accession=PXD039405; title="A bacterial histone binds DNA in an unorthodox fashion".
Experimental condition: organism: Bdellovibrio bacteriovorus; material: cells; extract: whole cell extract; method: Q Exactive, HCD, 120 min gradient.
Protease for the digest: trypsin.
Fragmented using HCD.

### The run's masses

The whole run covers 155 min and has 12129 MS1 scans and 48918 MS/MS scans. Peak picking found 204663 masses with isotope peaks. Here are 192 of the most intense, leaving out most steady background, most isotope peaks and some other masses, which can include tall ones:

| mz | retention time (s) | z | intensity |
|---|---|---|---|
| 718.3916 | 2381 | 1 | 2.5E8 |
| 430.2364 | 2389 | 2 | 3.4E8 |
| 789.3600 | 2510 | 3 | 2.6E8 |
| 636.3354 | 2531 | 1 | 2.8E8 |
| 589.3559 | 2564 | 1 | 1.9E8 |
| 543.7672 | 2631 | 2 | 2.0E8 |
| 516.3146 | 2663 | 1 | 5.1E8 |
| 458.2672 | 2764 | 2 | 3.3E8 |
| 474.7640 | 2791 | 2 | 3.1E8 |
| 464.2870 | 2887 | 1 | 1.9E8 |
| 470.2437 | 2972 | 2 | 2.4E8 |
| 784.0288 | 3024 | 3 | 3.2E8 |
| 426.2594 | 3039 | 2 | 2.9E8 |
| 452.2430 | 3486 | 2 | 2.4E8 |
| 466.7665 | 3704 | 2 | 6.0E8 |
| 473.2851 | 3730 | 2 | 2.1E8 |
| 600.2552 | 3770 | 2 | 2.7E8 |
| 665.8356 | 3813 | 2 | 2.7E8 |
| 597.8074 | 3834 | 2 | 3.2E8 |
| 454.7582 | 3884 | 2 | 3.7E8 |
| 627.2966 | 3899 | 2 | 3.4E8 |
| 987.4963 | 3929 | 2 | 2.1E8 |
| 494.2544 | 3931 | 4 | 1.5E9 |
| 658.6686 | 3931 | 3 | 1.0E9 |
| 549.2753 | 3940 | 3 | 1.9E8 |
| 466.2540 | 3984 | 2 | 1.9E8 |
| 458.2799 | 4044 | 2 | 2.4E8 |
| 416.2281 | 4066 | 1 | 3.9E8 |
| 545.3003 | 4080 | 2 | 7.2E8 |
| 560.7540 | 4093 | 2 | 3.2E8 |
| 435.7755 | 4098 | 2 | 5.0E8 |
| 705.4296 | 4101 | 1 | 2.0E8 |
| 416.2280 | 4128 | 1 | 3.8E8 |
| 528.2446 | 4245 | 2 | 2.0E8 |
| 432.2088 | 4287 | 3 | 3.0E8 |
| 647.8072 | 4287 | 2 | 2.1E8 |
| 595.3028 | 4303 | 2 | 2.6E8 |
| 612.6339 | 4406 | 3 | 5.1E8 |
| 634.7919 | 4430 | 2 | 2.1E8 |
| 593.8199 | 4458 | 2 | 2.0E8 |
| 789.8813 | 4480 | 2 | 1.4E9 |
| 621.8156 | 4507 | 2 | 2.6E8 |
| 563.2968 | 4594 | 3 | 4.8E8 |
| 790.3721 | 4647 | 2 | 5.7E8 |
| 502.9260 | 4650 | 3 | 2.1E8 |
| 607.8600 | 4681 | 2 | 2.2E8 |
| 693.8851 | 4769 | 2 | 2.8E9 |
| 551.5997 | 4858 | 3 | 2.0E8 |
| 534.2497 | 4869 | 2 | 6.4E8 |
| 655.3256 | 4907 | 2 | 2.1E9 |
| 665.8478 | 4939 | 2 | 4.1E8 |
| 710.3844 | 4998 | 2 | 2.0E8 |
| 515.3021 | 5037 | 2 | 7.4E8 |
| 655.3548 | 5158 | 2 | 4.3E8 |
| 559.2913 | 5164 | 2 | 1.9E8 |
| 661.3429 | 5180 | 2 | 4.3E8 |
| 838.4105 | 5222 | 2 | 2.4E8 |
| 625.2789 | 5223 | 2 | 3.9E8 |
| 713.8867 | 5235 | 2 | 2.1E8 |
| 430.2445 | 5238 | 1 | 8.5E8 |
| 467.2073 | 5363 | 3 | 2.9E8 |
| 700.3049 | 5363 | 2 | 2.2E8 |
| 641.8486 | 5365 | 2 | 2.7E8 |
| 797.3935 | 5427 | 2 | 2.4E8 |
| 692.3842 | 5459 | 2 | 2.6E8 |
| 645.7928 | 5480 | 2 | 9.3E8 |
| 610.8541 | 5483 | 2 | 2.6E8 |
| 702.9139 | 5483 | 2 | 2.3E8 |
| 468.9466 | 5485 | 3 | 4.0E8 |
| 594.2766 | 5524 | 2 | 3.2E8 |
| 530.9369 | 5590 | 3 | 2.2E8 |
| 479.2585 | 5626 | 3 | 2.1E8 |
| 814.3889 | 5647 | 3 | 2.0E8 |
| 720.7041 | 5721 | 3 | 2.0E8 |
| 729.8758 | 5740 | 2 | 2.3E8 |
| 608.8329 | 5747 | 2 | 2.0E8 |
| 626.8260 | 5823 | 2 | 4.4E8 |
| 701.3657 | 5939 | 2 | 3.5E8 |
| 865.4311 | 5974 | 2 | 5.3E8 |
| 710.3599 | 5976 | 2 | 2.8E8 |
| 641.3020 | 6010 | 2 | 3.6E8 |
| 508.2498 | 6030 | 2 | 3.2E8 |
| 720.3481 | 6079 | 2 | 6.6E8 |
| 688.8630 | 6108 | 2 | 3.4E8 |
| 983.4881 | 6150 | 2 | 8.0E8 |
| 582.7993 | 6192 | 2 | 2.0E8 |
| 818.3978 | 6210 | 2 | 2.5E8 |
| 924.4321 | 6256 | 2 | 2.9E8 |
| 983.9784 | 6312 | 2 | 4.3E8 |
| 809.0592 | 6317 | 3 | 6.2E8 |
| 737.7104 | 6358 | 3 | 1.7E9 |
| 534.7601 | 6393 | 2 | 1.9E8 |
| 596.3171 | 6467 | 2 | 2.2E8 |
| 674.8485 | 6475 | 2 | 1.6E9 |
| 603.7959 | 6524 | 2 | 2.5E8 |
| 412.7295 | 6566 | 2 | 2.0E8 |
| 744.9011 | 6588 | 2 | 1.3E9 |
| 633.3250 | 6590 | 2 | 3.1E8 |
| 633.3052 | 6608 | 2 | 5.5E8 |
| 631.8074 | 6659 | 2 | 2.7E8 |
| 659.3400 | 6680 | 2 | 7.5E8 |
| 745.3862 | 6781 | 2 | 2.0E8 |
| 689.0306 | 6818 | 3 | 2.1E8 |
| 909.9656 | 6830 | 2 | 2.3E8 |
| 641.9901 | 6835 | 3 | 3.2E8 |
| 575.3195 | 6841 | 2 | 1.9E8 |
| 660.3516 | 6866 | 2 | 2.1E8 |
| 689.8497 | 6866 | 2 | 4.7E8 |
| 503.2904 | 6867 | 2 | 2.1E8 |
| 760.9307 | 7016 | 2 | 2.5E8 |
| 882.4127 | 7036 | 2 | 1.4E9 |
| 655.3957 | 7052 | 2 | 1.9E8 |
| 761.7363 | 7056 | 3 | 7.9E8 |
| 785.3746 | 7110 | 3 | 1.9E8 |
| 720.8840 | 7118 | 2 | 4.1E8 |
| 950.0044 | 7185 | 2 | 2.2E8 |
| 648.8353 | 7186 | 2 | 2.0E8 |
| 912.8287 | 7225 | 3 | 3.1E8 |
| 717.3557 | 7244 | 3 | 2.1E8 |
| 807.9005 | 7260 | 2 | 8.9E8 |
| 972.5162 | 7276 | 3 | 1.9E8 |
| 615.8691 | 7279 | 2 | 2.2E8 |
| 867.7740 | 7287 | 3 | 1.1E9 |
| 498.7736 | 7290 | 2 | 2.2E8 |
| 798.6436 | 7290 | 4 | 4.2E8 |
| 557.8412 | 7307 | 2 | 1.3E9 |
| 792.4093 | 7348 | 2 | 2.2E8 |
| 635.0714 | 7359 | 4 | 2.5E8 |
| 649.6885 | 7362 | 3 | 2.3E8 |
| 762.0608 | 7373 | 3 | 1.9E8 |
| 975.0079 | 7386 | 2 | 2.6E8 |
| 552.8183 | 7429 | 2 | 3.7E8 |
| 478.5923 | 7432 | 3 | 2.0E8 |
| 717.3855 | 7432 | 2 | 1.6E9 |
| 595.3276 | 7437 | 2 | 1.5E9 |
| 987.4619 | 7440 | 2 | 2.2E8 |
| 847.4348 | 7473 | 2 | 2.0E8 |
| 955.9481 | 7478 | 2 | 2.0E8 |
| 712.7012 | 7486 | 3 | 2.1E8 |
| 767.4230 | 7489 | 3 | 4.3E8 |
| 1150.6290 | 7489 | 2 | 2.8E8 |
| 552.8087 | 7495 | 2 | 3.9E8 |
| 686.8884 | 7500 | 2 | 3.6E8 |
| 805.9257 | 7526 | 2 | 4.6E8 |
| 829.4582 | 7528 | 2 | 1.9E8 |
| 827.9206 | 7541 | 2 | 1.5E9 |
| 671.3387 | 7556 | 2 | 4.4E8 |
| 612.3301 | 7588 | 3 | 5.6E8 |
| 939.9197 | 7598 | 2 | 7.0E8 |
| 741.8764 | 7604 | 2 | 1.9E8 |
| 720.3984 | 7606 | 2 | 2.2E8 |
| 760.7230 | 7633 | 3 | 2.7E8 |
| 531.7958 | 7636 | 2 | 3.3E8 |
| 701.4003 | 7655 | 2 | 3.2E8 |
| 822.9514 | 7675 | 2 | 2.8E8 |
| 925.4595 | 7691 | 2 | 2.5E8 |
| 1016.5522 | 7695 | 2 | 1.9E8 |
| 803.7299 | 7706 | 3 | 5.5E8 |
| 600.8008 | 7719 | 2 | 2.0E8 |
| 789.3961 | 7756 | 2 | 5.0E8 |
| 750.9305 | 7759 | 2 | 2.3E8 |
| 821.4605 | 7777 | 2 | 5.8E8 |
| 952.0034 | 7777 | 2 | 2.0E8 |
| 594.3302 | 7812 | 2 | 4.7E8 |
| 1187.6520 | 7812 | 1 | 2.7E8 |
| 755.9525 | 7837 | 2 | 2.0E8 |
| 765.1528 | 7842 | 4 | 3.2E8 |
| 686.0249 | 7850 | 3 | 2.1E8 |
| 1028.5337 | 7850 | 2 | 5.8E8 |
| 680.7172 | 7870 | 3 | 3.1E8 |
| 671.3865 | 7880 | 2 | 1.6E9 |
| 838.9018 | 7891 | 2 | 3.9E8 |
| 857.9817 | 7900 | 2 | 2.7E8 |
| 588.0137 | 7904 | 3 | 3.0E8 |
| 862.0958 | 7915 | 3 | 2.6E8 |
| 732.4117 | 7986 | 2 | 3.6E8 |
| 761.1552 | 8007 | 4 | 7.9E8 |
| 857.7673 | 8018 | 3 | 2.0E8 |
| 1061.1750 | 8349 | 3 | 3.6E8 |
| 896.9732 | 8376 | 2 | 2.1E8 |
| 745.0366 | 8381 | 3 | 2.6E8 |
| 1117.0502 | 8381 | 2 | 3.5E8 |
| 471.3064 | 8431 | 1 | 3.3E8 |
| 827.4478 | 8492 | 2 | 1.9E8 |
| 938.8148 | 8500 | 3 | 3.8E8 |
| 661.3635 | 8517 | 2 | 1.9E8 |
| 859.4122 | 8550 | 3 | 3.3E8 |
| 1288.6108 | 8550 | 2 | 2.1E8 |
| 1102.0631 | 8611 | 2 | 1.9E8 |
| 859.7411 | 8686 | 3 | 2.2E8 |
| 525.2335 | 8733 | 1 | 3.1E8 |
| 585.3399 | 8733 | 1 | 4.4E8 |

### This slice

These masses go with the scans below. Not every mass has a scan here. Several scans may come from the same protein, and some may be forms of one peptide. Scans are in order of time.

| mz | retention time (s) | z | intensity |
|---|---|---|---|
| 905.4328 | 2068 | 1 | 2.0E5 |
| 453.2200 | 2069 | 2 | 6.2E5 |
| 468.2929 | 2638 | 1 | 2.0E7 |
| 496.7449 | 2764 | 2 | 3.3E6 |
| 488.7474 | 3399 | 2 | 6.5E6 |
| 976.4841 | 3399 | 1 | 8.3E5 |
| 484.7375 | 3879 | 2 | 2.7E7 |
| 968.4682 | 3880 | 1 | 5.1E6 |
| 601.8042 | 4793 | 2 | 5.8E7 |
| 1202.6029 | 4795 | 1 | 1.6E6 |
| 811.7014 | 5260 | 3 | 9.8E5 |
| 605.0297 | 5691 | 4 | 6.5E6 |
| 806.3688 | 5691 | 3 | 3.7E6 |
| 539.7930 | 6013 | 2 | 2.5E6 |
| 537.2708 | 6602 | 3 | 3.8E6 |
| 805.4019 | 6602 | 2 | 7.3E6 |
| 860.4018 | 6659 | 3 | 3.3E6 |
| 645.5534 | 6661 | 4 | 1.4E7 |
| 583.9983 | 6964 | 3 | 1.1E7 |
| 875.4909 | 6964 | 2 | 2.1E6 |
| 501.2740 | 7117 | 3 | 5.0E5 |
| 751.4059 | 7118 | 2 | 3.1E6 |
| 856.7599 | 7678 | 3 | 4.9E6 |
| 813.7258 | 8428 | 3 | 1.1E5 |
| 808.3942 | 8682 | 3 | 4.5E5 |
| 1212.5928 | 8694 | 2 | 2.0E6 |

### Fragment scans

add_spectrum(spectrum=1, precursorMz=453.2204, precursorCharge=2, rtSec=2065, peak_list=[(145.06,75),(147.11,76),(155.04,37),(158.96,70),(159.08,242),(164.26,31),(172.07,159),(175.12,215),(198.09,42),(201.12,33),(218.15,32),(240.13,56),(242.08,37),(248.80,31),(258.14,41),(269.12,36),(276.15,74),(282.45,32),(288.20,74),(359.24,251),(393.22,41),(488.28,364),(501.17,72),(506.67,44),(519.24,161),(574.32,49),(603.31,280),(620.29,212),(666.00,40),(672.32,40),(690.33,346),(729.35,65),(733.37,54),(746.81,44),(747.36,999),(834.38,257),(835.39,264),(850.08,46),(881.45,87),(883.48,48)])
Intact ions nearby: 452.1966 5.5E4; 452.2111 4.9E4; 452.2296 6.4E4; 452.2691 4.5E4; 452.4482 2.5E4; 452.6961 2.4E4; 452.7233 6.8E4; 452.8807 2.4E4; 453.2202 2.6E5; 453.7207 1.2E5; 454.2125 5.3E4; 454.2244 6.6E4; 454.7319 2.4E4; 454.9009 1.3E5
Call: ASGSDEAIR (confidence 99%)
Peak identities: 747.36 is y7 | 488.28 is y4 | 690.33 is y6 | 603.31 is y5 | 359.24 is y3 | 159.08 is b2 | 175.12 is y1 | 145.06 is int SG | 288.20 is y2 | 729.35 is y7-H2O | 198.09 is b3-H2O | 672.32 is y6-H2O

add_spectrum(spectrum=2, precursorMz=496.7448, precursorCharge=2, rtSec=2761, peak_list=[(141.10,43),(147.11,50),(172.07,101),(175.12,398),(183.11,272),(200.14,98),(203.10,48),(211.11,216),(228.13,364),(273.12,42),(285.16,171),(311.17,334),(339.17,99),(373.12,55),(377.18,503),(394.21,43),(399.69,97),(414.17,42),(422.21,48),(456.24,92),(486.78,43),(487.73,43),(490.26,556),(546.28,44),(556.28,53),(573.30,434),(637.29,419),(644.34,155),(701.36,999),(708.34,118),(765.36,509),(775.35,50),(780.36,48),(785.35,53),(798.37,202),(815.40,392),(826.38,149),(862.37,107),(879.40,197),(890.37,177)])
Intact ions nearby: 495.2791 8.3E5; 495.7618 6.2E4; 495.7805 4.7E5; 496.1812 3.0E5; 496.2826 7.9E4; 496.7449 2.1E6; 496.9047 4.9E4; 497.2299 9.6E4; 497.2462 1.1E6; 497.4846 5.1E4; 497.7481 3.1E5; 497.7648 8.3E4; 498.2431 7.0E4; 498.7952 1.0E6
Call: LNGAM(ox)ISDR (confidence 99%)
Peak identities: 701.36 is y7-CH4SO | 490.26 is y4 | 765.36 is y7 | 377.18 is y3 | 573.30 is y5-CH4SO | 637.29 is y5 | 175.12 is y1 | 815.40 is y8-CH4SO | 228.13 is b2 | 211.11 is b2-NH3 | 879.40 is y8 | 285.16 is b3 | 644.34 is y6-CH4SO | 708.34 is y6 | 862.37 is y8-NH3 | 172.07 is int NG | 339.17 is b4-NH3 | 200.14 is a2 | 273.12 is y2-NH3

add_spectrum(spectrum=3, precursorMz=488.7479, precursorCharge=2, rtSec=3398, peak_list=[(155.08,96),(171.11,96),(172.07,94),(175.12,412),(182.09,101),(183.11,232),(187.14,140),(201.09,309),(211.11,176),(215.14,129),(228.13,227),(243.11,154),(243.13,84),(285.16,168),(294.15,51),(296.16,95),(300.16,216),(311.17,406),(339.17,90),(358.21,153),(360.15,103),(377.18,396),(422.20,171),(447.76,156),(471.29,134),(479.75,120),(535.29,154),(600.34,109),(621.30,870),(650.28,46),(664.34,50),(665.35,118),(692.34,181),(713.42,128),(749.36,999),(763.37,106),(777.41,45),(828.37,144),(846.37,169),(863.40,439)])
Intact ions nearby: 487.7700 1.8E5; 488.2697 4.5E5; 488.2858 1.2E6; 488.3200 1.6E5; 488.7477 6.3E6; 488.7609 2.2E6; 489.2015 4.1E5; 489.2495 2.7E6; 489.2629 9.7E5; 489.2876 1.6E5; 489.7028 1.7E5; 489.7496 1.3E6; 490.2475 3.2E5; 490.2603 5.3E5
Relative to scan 2, the neutral mass is about 15.99 Da lighter. Shared peaks include scan 2's b2, b3, y1 and y3. Moved by the same mass: that scan's y5 to 621.30, y6 to 692.34, y7 to 749.36, y8 to 863.40.
Call: LNGAMISDR (confidence 99%)
Peak identities: 749.36 is y7 | 621.30 is y5 | 863.40 is y8 | 175.12 is y1 | 377.18 is y3 | 228.13 is b2 | 692.34 is y6 | 211.11 is b2-NH3 | 846.37 is y8-NH3 | 285.16 is b3 | 243.11 is int NGA | 360.15 is y3-NH3 | 172.07 is int NG | 339.17 is b4-NH3

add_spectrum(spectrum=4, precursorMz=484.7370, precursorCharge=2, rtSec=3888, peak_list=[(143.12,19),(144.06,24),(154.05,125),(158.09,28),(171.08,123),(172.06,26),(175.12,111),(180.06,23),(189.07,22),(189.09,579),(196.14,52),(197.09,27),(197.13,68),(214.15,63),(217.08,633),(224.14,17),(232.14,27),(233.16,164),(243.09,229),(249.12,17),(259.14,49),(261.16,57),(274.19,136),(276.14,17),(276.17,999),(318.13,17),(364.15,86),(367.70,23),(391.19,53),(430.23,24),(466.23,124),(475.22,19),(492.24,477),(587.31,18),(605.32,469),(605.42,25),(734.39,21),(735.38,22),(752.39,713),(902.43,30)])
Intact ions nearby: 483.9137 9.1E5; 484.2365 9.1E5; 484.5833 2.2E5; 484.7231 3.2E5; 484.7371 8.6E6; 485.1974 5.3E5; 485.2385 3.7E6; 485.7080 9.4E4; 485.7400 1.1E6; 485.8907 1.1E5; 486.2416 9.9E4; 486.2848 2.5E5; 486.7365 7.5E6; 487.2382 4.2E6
Call: SEFLTDTR (confidence 99%)
Peak identities: 276.17 is y2 | 752.39 is y6 | 217.08 is b2 | 189.09 is a2 | 492.24 is y4 | 605.32 is y5 | 233.16 is int FL-CO | 175.12 is y1 | 364.15 is b3 | 261.16 is int FL | 391.19 is y3 | 259.14 is y2-NH3 | 158.09 is y1-NH3 | 367.70 is y6-H2O²⁺ | 734.39 is y6-H2O | 475.22 is y4-NH3 | 587.31 is y5-H2O | 318.13 is int TDT

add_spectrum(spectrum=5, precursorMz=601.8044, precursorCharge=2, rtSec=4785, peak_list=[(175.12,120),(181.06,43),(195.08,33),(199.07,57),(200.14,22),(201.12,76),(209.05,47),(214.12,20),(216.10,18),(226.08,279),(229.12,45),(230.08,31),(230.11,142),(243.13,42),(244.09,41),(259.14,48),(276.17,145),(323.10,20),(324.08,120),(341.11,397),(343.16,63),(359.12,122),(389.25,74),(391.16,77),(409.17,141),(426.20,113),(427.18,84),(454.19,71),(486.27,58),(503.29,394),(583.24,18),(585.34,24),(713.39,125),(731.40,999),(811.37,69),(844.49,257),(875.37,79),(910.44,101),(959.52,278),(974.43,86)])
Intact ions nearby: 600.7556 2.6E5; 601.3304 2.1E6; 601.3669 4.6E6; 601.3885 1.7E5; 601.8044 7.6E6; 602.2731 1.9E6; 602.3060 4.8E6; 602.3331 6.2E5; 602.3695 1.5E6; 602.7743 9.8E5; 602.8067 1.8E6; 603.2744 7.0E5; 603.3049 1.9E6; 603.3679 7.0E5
Call: ENDLEVNITR (confidence 99%)
Peak identities: 731.40 is y6 | 341.11 is b3-H2O | 503.29 is y4 | 226.08 is b2-H2O | 959.52 is y8 | 844.49 is y7 | 276.17 is y2 | 713.39 is y6-H2O | 359.12 is b3 | 175.12 is y1 | 201.12 is int DL-CO | 389.25 is y3 | 454.19 is b4-H2O | 343.16 is int NDL | 486.27 is y4-NH3 | 259.14 is y2-NH3 | 229.12 is int DL | 243.13 is int LE | 244.09 is b2 | 230.08 is int ND | 585.34 is y5-NH3 | 214.12 is int VN | 583.24 is b5-H2O | 216.10 is a2

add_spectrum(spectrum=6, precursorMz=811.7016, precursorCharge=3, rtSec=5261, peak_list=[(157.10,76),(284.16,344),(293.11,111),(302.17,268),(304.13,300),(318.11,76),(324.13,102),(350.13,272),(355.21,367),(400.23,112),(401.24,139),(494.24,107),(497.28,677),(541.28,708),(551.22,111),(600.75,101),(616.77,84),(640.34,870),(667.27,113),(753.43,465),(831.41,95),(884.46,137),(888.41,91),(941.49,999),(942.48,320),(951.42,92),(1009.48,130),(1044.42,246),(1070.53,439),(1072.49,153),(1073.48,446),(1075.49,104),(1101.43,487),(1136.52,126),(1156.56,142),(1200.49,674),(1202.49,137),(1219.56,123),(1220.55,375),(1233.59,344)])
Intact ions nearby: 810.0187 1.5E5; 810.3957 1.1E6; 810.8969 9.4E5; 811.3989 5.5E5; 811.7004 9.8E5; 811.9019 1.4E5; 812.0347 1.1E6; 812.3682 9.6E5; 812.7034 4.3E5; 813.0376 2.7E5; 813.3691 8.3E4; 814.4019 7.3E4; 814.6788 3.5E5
Call: GVM(ox)MVEHGDEVYEGMIVGEHAK (confidence 65%) or GVMM(ox)VEHGDEVYEGMIVGEHAK (confidence 30%)
Peak identities, taking the likeliest candidate: 941.49 is y9 | 640.34 is y6 | 541.28 is y5 | 1200.49 is b11 | 1101.43 is b10 | 753.43 is y7 | 1070.53 is y10 | 355.21 is y3 | 1233.59 is y11 | 304.13 is b3 | 350.13 is int YEG | 884.46 is y8 | 551.22 is b10²⁺ | 293.11 is int YE | 324.13 is int EHG | 600.75 is b11²⁺ | 318.11 is int EGM | 157.10 is b2
Probably mixed in: TSLVFGQM(ox)NEPPGAR/2 at m/z 810.40, with 302.17 is b3 | 400.23 is y4 | 401.24 is b4 | 497.28 is y5 | 1072.49 is y10 | 1220.55 is b11

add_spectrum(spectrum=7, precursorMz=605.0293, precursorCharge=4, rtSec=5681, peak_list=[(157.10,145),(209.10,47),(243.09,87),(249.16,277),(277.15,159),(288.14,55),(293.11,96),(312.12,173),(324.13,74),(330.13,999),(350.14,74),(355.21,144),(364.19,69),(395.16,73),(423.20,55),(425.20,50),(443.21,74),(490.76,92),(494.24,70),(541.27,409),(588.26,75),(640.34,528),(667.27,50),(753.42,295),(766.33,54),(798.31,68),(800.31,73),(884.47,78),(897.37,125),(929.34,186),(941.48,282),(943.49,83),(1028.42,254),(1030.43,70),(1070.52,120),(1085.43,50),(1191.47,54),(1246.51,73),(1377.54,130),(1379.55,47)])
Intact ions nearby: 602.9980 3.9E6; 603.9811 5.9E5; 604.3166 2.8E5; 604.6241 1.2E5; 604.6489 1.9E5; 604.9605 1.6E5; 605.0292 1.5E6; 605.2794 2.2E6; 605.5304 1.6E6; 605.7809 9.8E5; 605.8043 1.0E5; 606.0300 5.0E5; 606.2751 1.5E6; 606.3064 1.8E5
Call: GVMMVEHGDEVYEGMIVGEHAK (confidence 90%)
Peak identities: 640.34 is y6 | 541.27 is y5 | 753.42 is y7 | 941.48 is y9 | 157.10 is b2 | 355.21 is y3 | 1070.52 is y10 | 884.47 is y8 | 324.13 is int EHG | 350.14 is int YEG | 395.16 is int GEHA | 423.20 is int VEHG | 288.14 is b3 | 766.33 is b7-H2O | 1085.43 is b10

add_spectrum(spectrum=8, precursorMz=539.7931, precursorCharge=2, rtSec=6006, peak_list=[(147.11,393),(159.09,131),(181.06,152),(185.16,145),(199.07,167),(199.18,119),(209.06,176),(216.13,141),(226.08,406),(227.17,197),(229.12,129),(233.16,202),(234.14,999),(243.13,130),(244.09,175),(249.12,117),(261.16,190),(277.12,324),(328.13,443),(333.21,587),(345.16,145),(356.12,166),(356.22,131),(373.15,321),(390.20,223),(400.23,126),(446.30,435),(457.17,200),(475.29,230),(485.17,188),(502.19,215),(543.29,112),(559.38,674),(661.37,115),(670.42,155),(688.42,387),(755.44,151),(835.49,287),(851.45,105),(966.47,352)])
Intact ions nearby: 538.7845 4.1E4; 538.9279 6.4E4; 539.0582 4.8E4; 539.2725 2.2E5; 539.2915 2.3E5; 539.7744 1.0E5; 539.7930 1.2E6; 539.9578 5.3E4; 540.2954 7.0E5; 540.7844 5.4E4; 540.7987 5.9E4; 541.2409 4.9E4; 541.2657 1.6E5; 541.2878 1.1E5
Call: ENFELLVSK (confidence 99%)
Peak identities: 234.14 is y2 | 559.38 is y5 | 333.21 is y3 | 446.30 is y4 | 226.08 is b2-H2O | 147.11 is y1 | 688.42 is y6 | 277.12 is int FE | 373.15 is b3-H2O | 835.49 is y7 | 390.20 is int FEL | 502.19 is b4-H2O | 227.17 is int LL | 244.09 is b2 | 670.42 is y6-H2O | 216.13 is y2-H2O | 356.22 is int ELL | 243.13 is int EL | 199.18 is int LL-CO | 249.12 is int FE-CO

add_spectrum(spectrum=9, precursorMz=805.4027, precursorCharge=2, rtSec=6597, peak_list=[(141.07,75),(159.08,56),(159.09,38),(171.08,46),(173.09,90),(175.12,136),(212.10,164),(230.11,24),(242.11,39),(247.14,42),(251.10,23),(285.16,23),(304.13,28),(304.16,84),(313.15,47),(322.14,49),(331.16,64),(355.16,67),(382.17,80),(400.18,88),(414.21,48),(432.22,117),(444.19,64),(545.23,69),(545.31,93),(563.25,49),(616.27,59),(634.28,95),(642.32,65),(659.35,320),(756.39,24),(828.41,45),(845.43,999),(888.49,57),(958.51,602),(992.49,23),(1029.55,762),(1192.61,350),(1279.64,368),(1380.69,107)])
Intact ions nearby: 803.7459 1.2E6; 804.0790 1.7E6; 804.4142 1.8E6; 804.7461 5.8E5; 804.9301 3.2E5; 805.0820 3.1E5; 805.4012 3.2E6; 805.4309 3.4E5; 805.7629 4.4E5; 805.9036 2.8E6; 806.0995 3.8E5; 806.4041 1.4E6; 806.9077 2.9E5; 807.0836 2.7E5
Call: GTATSYAIWNLQER (confidence 99%)
Peak identities: 845.43 is y6 | 1029.55 is y8 | 958.51 is y7 | 1279.64 is y10 | 1192.61 is y9 | 659.35 is y5 | 212.10 is b3-H2O | 175.12 is y1 | 432.22 is y3 | 1380.69 is y11 | 634.28 is b7-H2O | 545.31 is y4 | 173.09 is int TA | 400.18 is b5-H2O | 304.16 is y2 | 141.07 is b2-H2O | 642.32 is y5-NH3 | 331.16 is b4 | 159.08 is b2 | 563.25 is b6-H2O | 322.14 is int SYA | 414.21 is int IWN | 313.15 is b4-H2O | 828.41 is y6-NH3 | 159.09 is immonium W | 304.13 is int SYA-H2O | 230.11 is b3 | 251.10 is int SY

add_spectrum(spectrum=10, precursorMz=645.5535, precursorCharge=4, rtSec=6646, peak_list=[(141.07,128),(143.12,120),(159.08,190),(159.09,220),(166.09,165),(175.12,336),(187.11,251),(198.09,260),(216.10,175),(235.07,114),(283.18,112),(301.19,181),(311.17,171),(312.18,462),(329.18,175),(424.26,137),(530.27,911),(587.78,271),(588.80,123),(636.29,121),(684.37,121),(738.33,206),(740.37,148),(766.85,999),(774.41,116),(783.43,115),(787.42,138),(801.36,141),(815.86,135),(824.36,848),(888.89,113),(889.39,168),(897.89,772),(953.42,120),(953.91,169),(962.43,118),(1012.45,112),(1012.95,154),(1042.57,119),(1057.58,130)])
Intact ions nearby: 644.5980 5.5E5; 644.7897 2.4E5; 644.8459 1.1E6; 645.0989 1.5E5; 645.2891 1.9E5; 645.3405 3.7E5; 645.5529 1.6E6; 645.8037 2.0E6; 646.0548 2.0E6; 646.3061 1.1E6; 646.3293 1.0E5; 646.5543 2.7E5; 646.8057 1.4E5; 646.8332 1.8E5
Call: GTGLLNTQFDGWDDYRGEIEHR (confidence 99%)
Peak identities: 766.85 is y12²⁺ | 530.27 is y8²⁺ | 824.36 is y13²⁺ | 897.89 is y14²⁺ | 312.18 is y2 | 175.12 is y1 | 587.78 is y9²⁺ | 198.09 is b3-H2O | 159.09 is immonium W | 738.33 is y11²⁺ | 159.08 is b2 | 301.19 is a4 | 329.18 is b4 | 216.10 is b3 | 311.17 is b4-H2O | 953.91 is y15-NH3²⁺ iso1 | 889.39 is y14-H2O²⁺ iso1 | 1012.95 is y16²⁺ iso1 | 740.37 is y6 | 424.26 is b5-H2O | 141.07 is b2-H2O | 636.29 is y10-H2O²⁺ | 953.42 is y15-NH3²⁺ | 888.89 is y14-H2O²⁺ | 1012.45 is y16²⁺

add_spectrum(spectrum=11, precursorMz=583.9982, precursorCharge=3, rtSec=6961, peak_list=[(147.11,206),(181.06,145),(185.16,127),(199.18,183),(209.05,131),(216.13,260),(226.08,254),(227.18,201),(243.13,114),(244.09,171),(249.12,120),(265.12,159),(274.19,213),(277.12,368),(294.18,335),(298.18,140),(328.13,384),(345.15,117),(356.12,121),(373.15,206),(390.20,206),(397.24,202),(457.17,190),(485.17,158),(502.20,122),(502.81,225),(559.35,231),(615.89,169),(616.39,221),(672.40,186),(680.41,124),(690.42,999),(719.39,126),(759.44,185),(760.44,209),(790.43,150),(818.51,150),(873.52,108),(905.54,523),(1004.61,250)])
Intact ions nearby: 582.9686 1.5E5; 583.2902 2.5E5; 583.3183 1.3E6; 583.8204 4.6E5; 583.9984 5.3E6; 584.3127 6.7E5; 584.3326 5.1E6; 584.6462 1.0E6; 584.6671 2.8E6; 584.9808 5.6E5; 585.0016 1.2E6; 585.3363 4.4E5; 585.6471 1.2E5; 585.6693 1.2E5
Compared with scan 8, this peptide measures about 671.40 Da heavier. The peaks in common include that scan's b2 and y1. Moved by the same mass: scan 8's y2 to 905.54 (y8 here), y3 to 1004.61 (y9 here).
Call: ENFELLVSKPTVVFK (confidence 99%)
Peak identities: 690.42 is y6 | 905.54 is y8 | 277.12 is int FE | 294.18 is y2 | 216.13 is int SK | 226.08 is b2-H2O | 1004.61 is y9 | 559.35 is y10²⁺ | 502.81 is y9²⁺ | 616.39 is y11²⁺ iso1 | 373.15 is b3-H2O | 390.20 is int FEL | 147.11 is y1 | 397.24 is int PTVV | 227.18 is int LL | 672.40 is y6-H2O | 199.18 is int LL-CO | 244.09 is b2 | 615.89 is y11²⁺ | 818.51 is y7 | 298.18 is int PTV | 680.41 is y12²⁺ | 502.20 is b4-H2O | 249.12 is int FE-CO | 243.13 is int EL

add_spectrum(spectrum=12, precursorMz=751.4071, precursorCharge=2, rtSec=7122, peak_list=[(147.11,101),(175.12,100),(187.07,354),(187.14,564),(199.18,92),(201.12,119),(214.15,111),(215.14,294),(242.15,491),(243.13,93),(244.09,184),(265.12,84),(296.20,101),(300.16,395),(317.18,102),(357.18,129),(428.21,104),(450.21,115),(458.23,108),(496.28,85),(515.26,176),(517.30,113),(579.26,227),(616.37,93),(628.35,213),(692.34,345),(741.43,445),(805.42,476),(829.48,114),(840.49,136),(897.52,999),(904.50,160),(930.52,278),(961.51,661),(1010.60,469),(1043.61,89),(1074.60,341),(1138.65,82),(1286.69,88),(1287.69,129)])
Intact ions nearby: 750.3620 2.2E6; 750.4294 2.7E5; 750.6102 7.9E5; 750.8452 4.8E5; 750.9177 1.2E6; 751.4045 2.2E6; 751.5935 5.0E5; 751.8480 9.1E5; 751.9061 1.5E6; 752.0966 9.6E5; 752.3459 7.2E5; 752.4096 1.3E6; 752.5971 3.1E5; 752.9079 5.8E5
Call: GELQLGVLIEQM(ox)R (confidence 99%)
Peak identities: 897.52 is y8-CH4SO | 961.51 is y8 | 805.42 is y6 | 1010.60 is y9-CH4SO | 741.43 is y6-CH4SO | 300.16 is b3 | 187.07 is b2 | 692.34 is y5 | 1074.60 is y9 | 579.26 is y4 | 515.26 is y4-CH4SO | 840.49 is y7-CH4SO | 450.21 is y3 | 428.21 is b4 | 175.12 is y1 | 1138.65 is y10-CH4SO

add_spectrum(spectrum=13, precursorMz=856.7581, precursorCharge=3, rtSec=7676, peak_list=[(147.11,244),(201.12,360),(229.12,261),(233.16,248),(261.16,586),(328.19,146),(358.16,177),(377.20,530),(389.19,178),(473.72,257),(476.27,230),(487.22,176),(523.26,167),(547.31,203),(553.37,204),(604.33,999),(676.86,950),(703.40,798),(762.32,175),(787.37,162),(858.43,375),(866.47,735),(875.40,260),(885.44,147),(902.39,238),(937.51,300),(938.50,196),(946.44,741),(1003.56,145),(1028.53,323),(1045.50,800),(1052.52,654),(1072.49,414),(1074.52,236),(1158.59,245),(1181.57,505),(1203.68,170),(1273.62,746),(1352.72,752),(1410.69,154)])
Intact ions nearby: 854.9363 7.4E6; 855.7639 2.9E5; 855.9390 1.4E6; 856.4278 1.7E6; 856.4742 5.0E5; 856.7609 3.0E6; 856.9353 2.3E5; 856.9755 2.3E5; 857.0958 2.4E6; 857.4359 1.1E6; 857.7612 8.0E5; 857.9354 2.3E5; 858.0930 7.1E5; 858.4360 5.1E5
Call: KMEPM(ox)EIAVIDIEDAYVGAVTEK picked at isotope +1 (confidence 90%) or KM(ox)EPMEIAVIDIEDAYVGAVTEK picked at isotope +1 (confidence 5%)
Peak identities, taking the likeliest candidate: 604.33 is y6 | 1045.50 is b9 | 703.40 is y7 | 1273.62 is b11 | 946.44 is b8 | 866.47 is y8 | 1052.52 is y10 | 377.20 is y3 | 1181.57 is y11 | 201.12 is int VT | 937.51 is y9 | 229.12 is int ID | 875.40 is b7 | 473.72 is b8²⁺ | 1158.59 is b10 | 147.11 is y1 | 476.27 is y4 | 547.31 is y5 | 389.19 is b3 | 358.16 is int DIE | 487.22 is int PM(ox)EI | 762.32 is b6 | 523.26 is b9²⁺ | 328.19 is int VID

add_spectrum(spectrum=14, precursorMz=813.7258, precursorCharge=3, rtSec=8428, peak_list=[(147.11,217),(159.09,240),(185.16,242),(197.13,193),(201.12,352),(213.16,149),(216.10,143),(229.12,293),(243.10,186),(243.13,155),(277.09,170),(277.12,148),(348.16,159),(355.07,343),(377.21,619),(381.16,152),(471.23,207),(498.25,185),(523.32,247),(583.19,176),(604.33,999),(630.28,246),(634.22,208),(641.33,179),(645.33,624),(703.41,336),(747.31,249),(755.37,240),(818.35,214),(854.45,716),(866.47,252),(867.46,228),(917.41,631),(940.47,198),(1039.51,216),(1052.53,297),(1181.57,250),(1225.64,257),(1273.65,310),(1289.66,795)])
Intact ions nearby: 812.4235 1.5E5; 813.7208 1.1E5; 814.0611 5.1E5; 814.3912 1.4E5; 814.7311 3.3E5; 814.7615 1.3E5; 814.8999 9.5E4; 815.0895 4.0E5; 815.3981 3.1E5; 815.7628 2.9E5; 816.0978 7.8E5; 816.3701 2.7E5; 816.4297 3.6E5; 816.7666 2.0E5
Call: M(ox)EPMEIAVIDIEDAYVGAVTEK (confidence 80%) or MEPM(ox)EIAVIDIEDAYVGAVTEK (confidence 15%) or M(ox)EPMEIAVIDIEDSFVGAVTEK (confidence 5%)
Peak identities, taking the likeliest candidate: 604.33 is y6 | 917.41 is b8 | 377.21 is y3 | 703.41 is y7 | 1052.53 is y10 | 866.47 is y8 | 1181.57 is y11 | 747.31 is b6 | 147.11 is y1 | 818.35 is b7 | 634.22 is b5 | 471.23 is int PMEI | 641.33 is int PMEIAV | 277.09 is b2

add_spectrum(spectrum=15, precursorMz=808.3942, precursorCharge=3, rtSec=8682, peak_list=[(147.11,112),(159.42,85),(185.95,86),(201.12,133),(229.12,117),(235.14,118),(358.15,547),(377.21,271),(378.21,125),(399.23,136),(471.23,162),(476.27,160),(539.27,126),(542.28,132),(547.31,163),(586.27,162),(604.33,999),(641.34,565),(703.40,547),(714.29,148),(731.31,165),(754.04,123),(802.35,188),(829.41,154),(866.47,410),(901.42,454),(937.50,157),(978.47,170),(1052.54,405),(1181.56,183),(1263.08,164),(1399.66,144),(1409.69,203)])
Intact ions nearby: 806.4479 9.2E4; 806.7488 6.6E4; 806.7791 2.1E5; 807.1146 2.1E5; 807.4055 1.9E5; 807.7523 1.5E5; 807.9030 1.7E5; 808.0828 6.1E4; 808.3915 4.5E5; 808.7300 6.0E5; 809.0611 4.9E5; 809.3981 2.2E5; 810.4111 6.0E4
Call: MEPMEIAVIDIEDAYVGAVTEK (confidence 95%)
Peak identities: 604.33 is y6 | 641.34 is int PMEIAV | 703.40 is y7 | 358.15 is b3 | 901.42 is b8 | 866.47 is y8 | 1052.54 is y10 | 377.21 is y3 | 1409.69 is y13 | 802.35 is b7 | 1181.56 is y11 | 731.31 is b6 | 547.31 is y5 | 471.23 is int PMEI | 476.27 is y4 | 937.50 is y9 | 399.23 is int AVID | 201.12 is int VT | 229.12 is int ID | 147.11 is y1

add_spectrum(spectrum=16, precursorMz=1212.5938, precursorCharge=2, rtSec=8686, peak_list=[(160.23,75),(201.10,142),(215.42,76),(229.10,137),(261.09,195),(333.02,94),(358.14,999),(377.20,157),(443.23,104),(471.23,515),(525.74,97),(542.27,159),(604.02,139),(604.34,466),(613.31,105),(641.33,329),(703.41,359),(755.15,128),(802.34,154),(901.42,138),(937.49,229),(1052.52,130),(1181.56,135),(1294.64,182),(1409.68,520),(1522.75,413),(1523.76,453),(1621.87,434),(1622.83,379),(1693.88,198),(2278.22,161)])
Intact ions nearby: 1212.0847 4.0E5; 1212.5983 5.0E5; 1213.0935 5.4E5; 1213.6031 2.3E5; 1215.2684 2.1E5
Call: MEPMEIAVIDIEDAYVGAVTEK picked at isotope +1 (confidence 70%) or MEPMEIAVIDIEDSFVGAVTEK picked at isotope +1 (confidence 25%)
Peak identities, taking the likeliest candidate: 358.14 is b3 | 1409.68 is y13 | 471.23 is int PMEI | 604.34 is y6 | 1523.76 is y14 iso1 | 1522.75 is y14 | 703.41 is y7 | 641.33 is int PMEIAV | 937.49 is y9 | 261.09 is b2 | 1294.64 is y12 | 377.20 is y3 | 802.34 is b7 | 201.10 is int PM-CO | 901.42 is b8 | 229.10 is int PM | 1181.56 is y11 | 1052.52 is y10

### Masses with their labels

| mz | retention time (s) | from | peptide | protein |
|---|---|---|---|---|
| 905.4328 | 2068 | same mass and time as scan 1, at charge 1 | ASGSDEAIR | typA |
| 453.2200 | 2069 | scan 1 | ASGSDEAIR | typA |
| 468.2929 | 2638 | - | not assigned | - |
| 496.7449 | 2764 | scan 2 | LNGAM(ox)ISDR | typA |
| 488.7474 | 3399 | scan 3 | LNGAMISDR | typA |
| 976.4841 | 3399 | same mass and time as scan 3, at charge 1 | LNGAMISDR | typA |
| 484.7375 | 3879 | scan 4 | SEFLTDTR | typA |
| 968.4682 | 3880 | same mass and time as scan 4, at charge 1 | SEFLTDTR | typA |
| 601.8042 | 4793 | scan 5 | ENDLEVNITR | typA |
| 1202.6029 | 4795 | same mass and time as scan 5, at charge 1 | ENDLEVNITR | typA |
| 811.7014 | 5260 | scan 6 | GVM(ox)MVEHGDEVYEGMIVGEHAK (site uncertain) | typA |
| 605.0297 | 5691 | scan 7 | GVMMVEHGDEVYEGMIVGEHAK | typA |
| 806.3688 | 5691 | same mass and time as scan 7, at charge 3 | GVMMVEHGDEVYEGMIVGEHAK | typA |
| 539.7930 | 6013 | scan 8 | ENFELLVSK | typA |
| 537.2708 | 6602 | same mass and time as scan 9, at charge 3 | GTATSYAIWNLQER | typA |
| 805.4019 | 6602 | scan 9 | GTATSYAIWNLQER | typA |
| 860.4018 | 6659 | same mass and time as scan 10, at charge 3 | GTGLLNTQFDGWDDYRGEIEHR | typA |
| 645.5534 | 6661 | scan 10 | GTGLLNTQFDGWDDYRGEIEHR | typA |
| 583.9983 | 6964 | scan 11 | ENFELLVSKPTVVFK | typA |
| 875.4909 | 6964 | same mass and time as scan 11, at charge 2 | ENFELLVSKPTVVFK | typA |
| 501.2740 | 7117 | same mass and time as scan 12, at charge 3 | GELQLGVLIEQM(ox)R | typA |
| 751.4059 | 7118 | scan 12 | GELQLGVLIEQM(ox)R | typA |
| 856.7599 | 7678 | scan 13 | KMEPM(ox)EIAVIDIEDAYVGAVTEK picked at isotope +1 (site uncertain) | typA |
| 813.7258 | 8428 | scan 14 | M(ox)EPMEIAVIDIEDAYVGAVTEK (site uncertain) | typA |
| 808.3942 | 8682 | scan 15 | MEPMEIAVIDIEDAYVGAVTEK | typA |
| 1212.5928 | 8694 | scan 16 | MEPMEIAVIDIEDAYVGAVTEK picked at isotope +1 (uncertain) | typA, if the peptide is right |

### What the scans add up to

- Scans 1, 2, 3, 4, 5, 6, 7, 8, 9, 10, 11, 12, 13, 14 and 15: 12 peptides of Large ribosomal subunit assembly factor BipA (typA, Q6MRF0). These scans cover residues 364-376, 378-392, 398-420, 455-493, 495-540 and 549-557 of its 604 residues. Scan 16 may belong here too.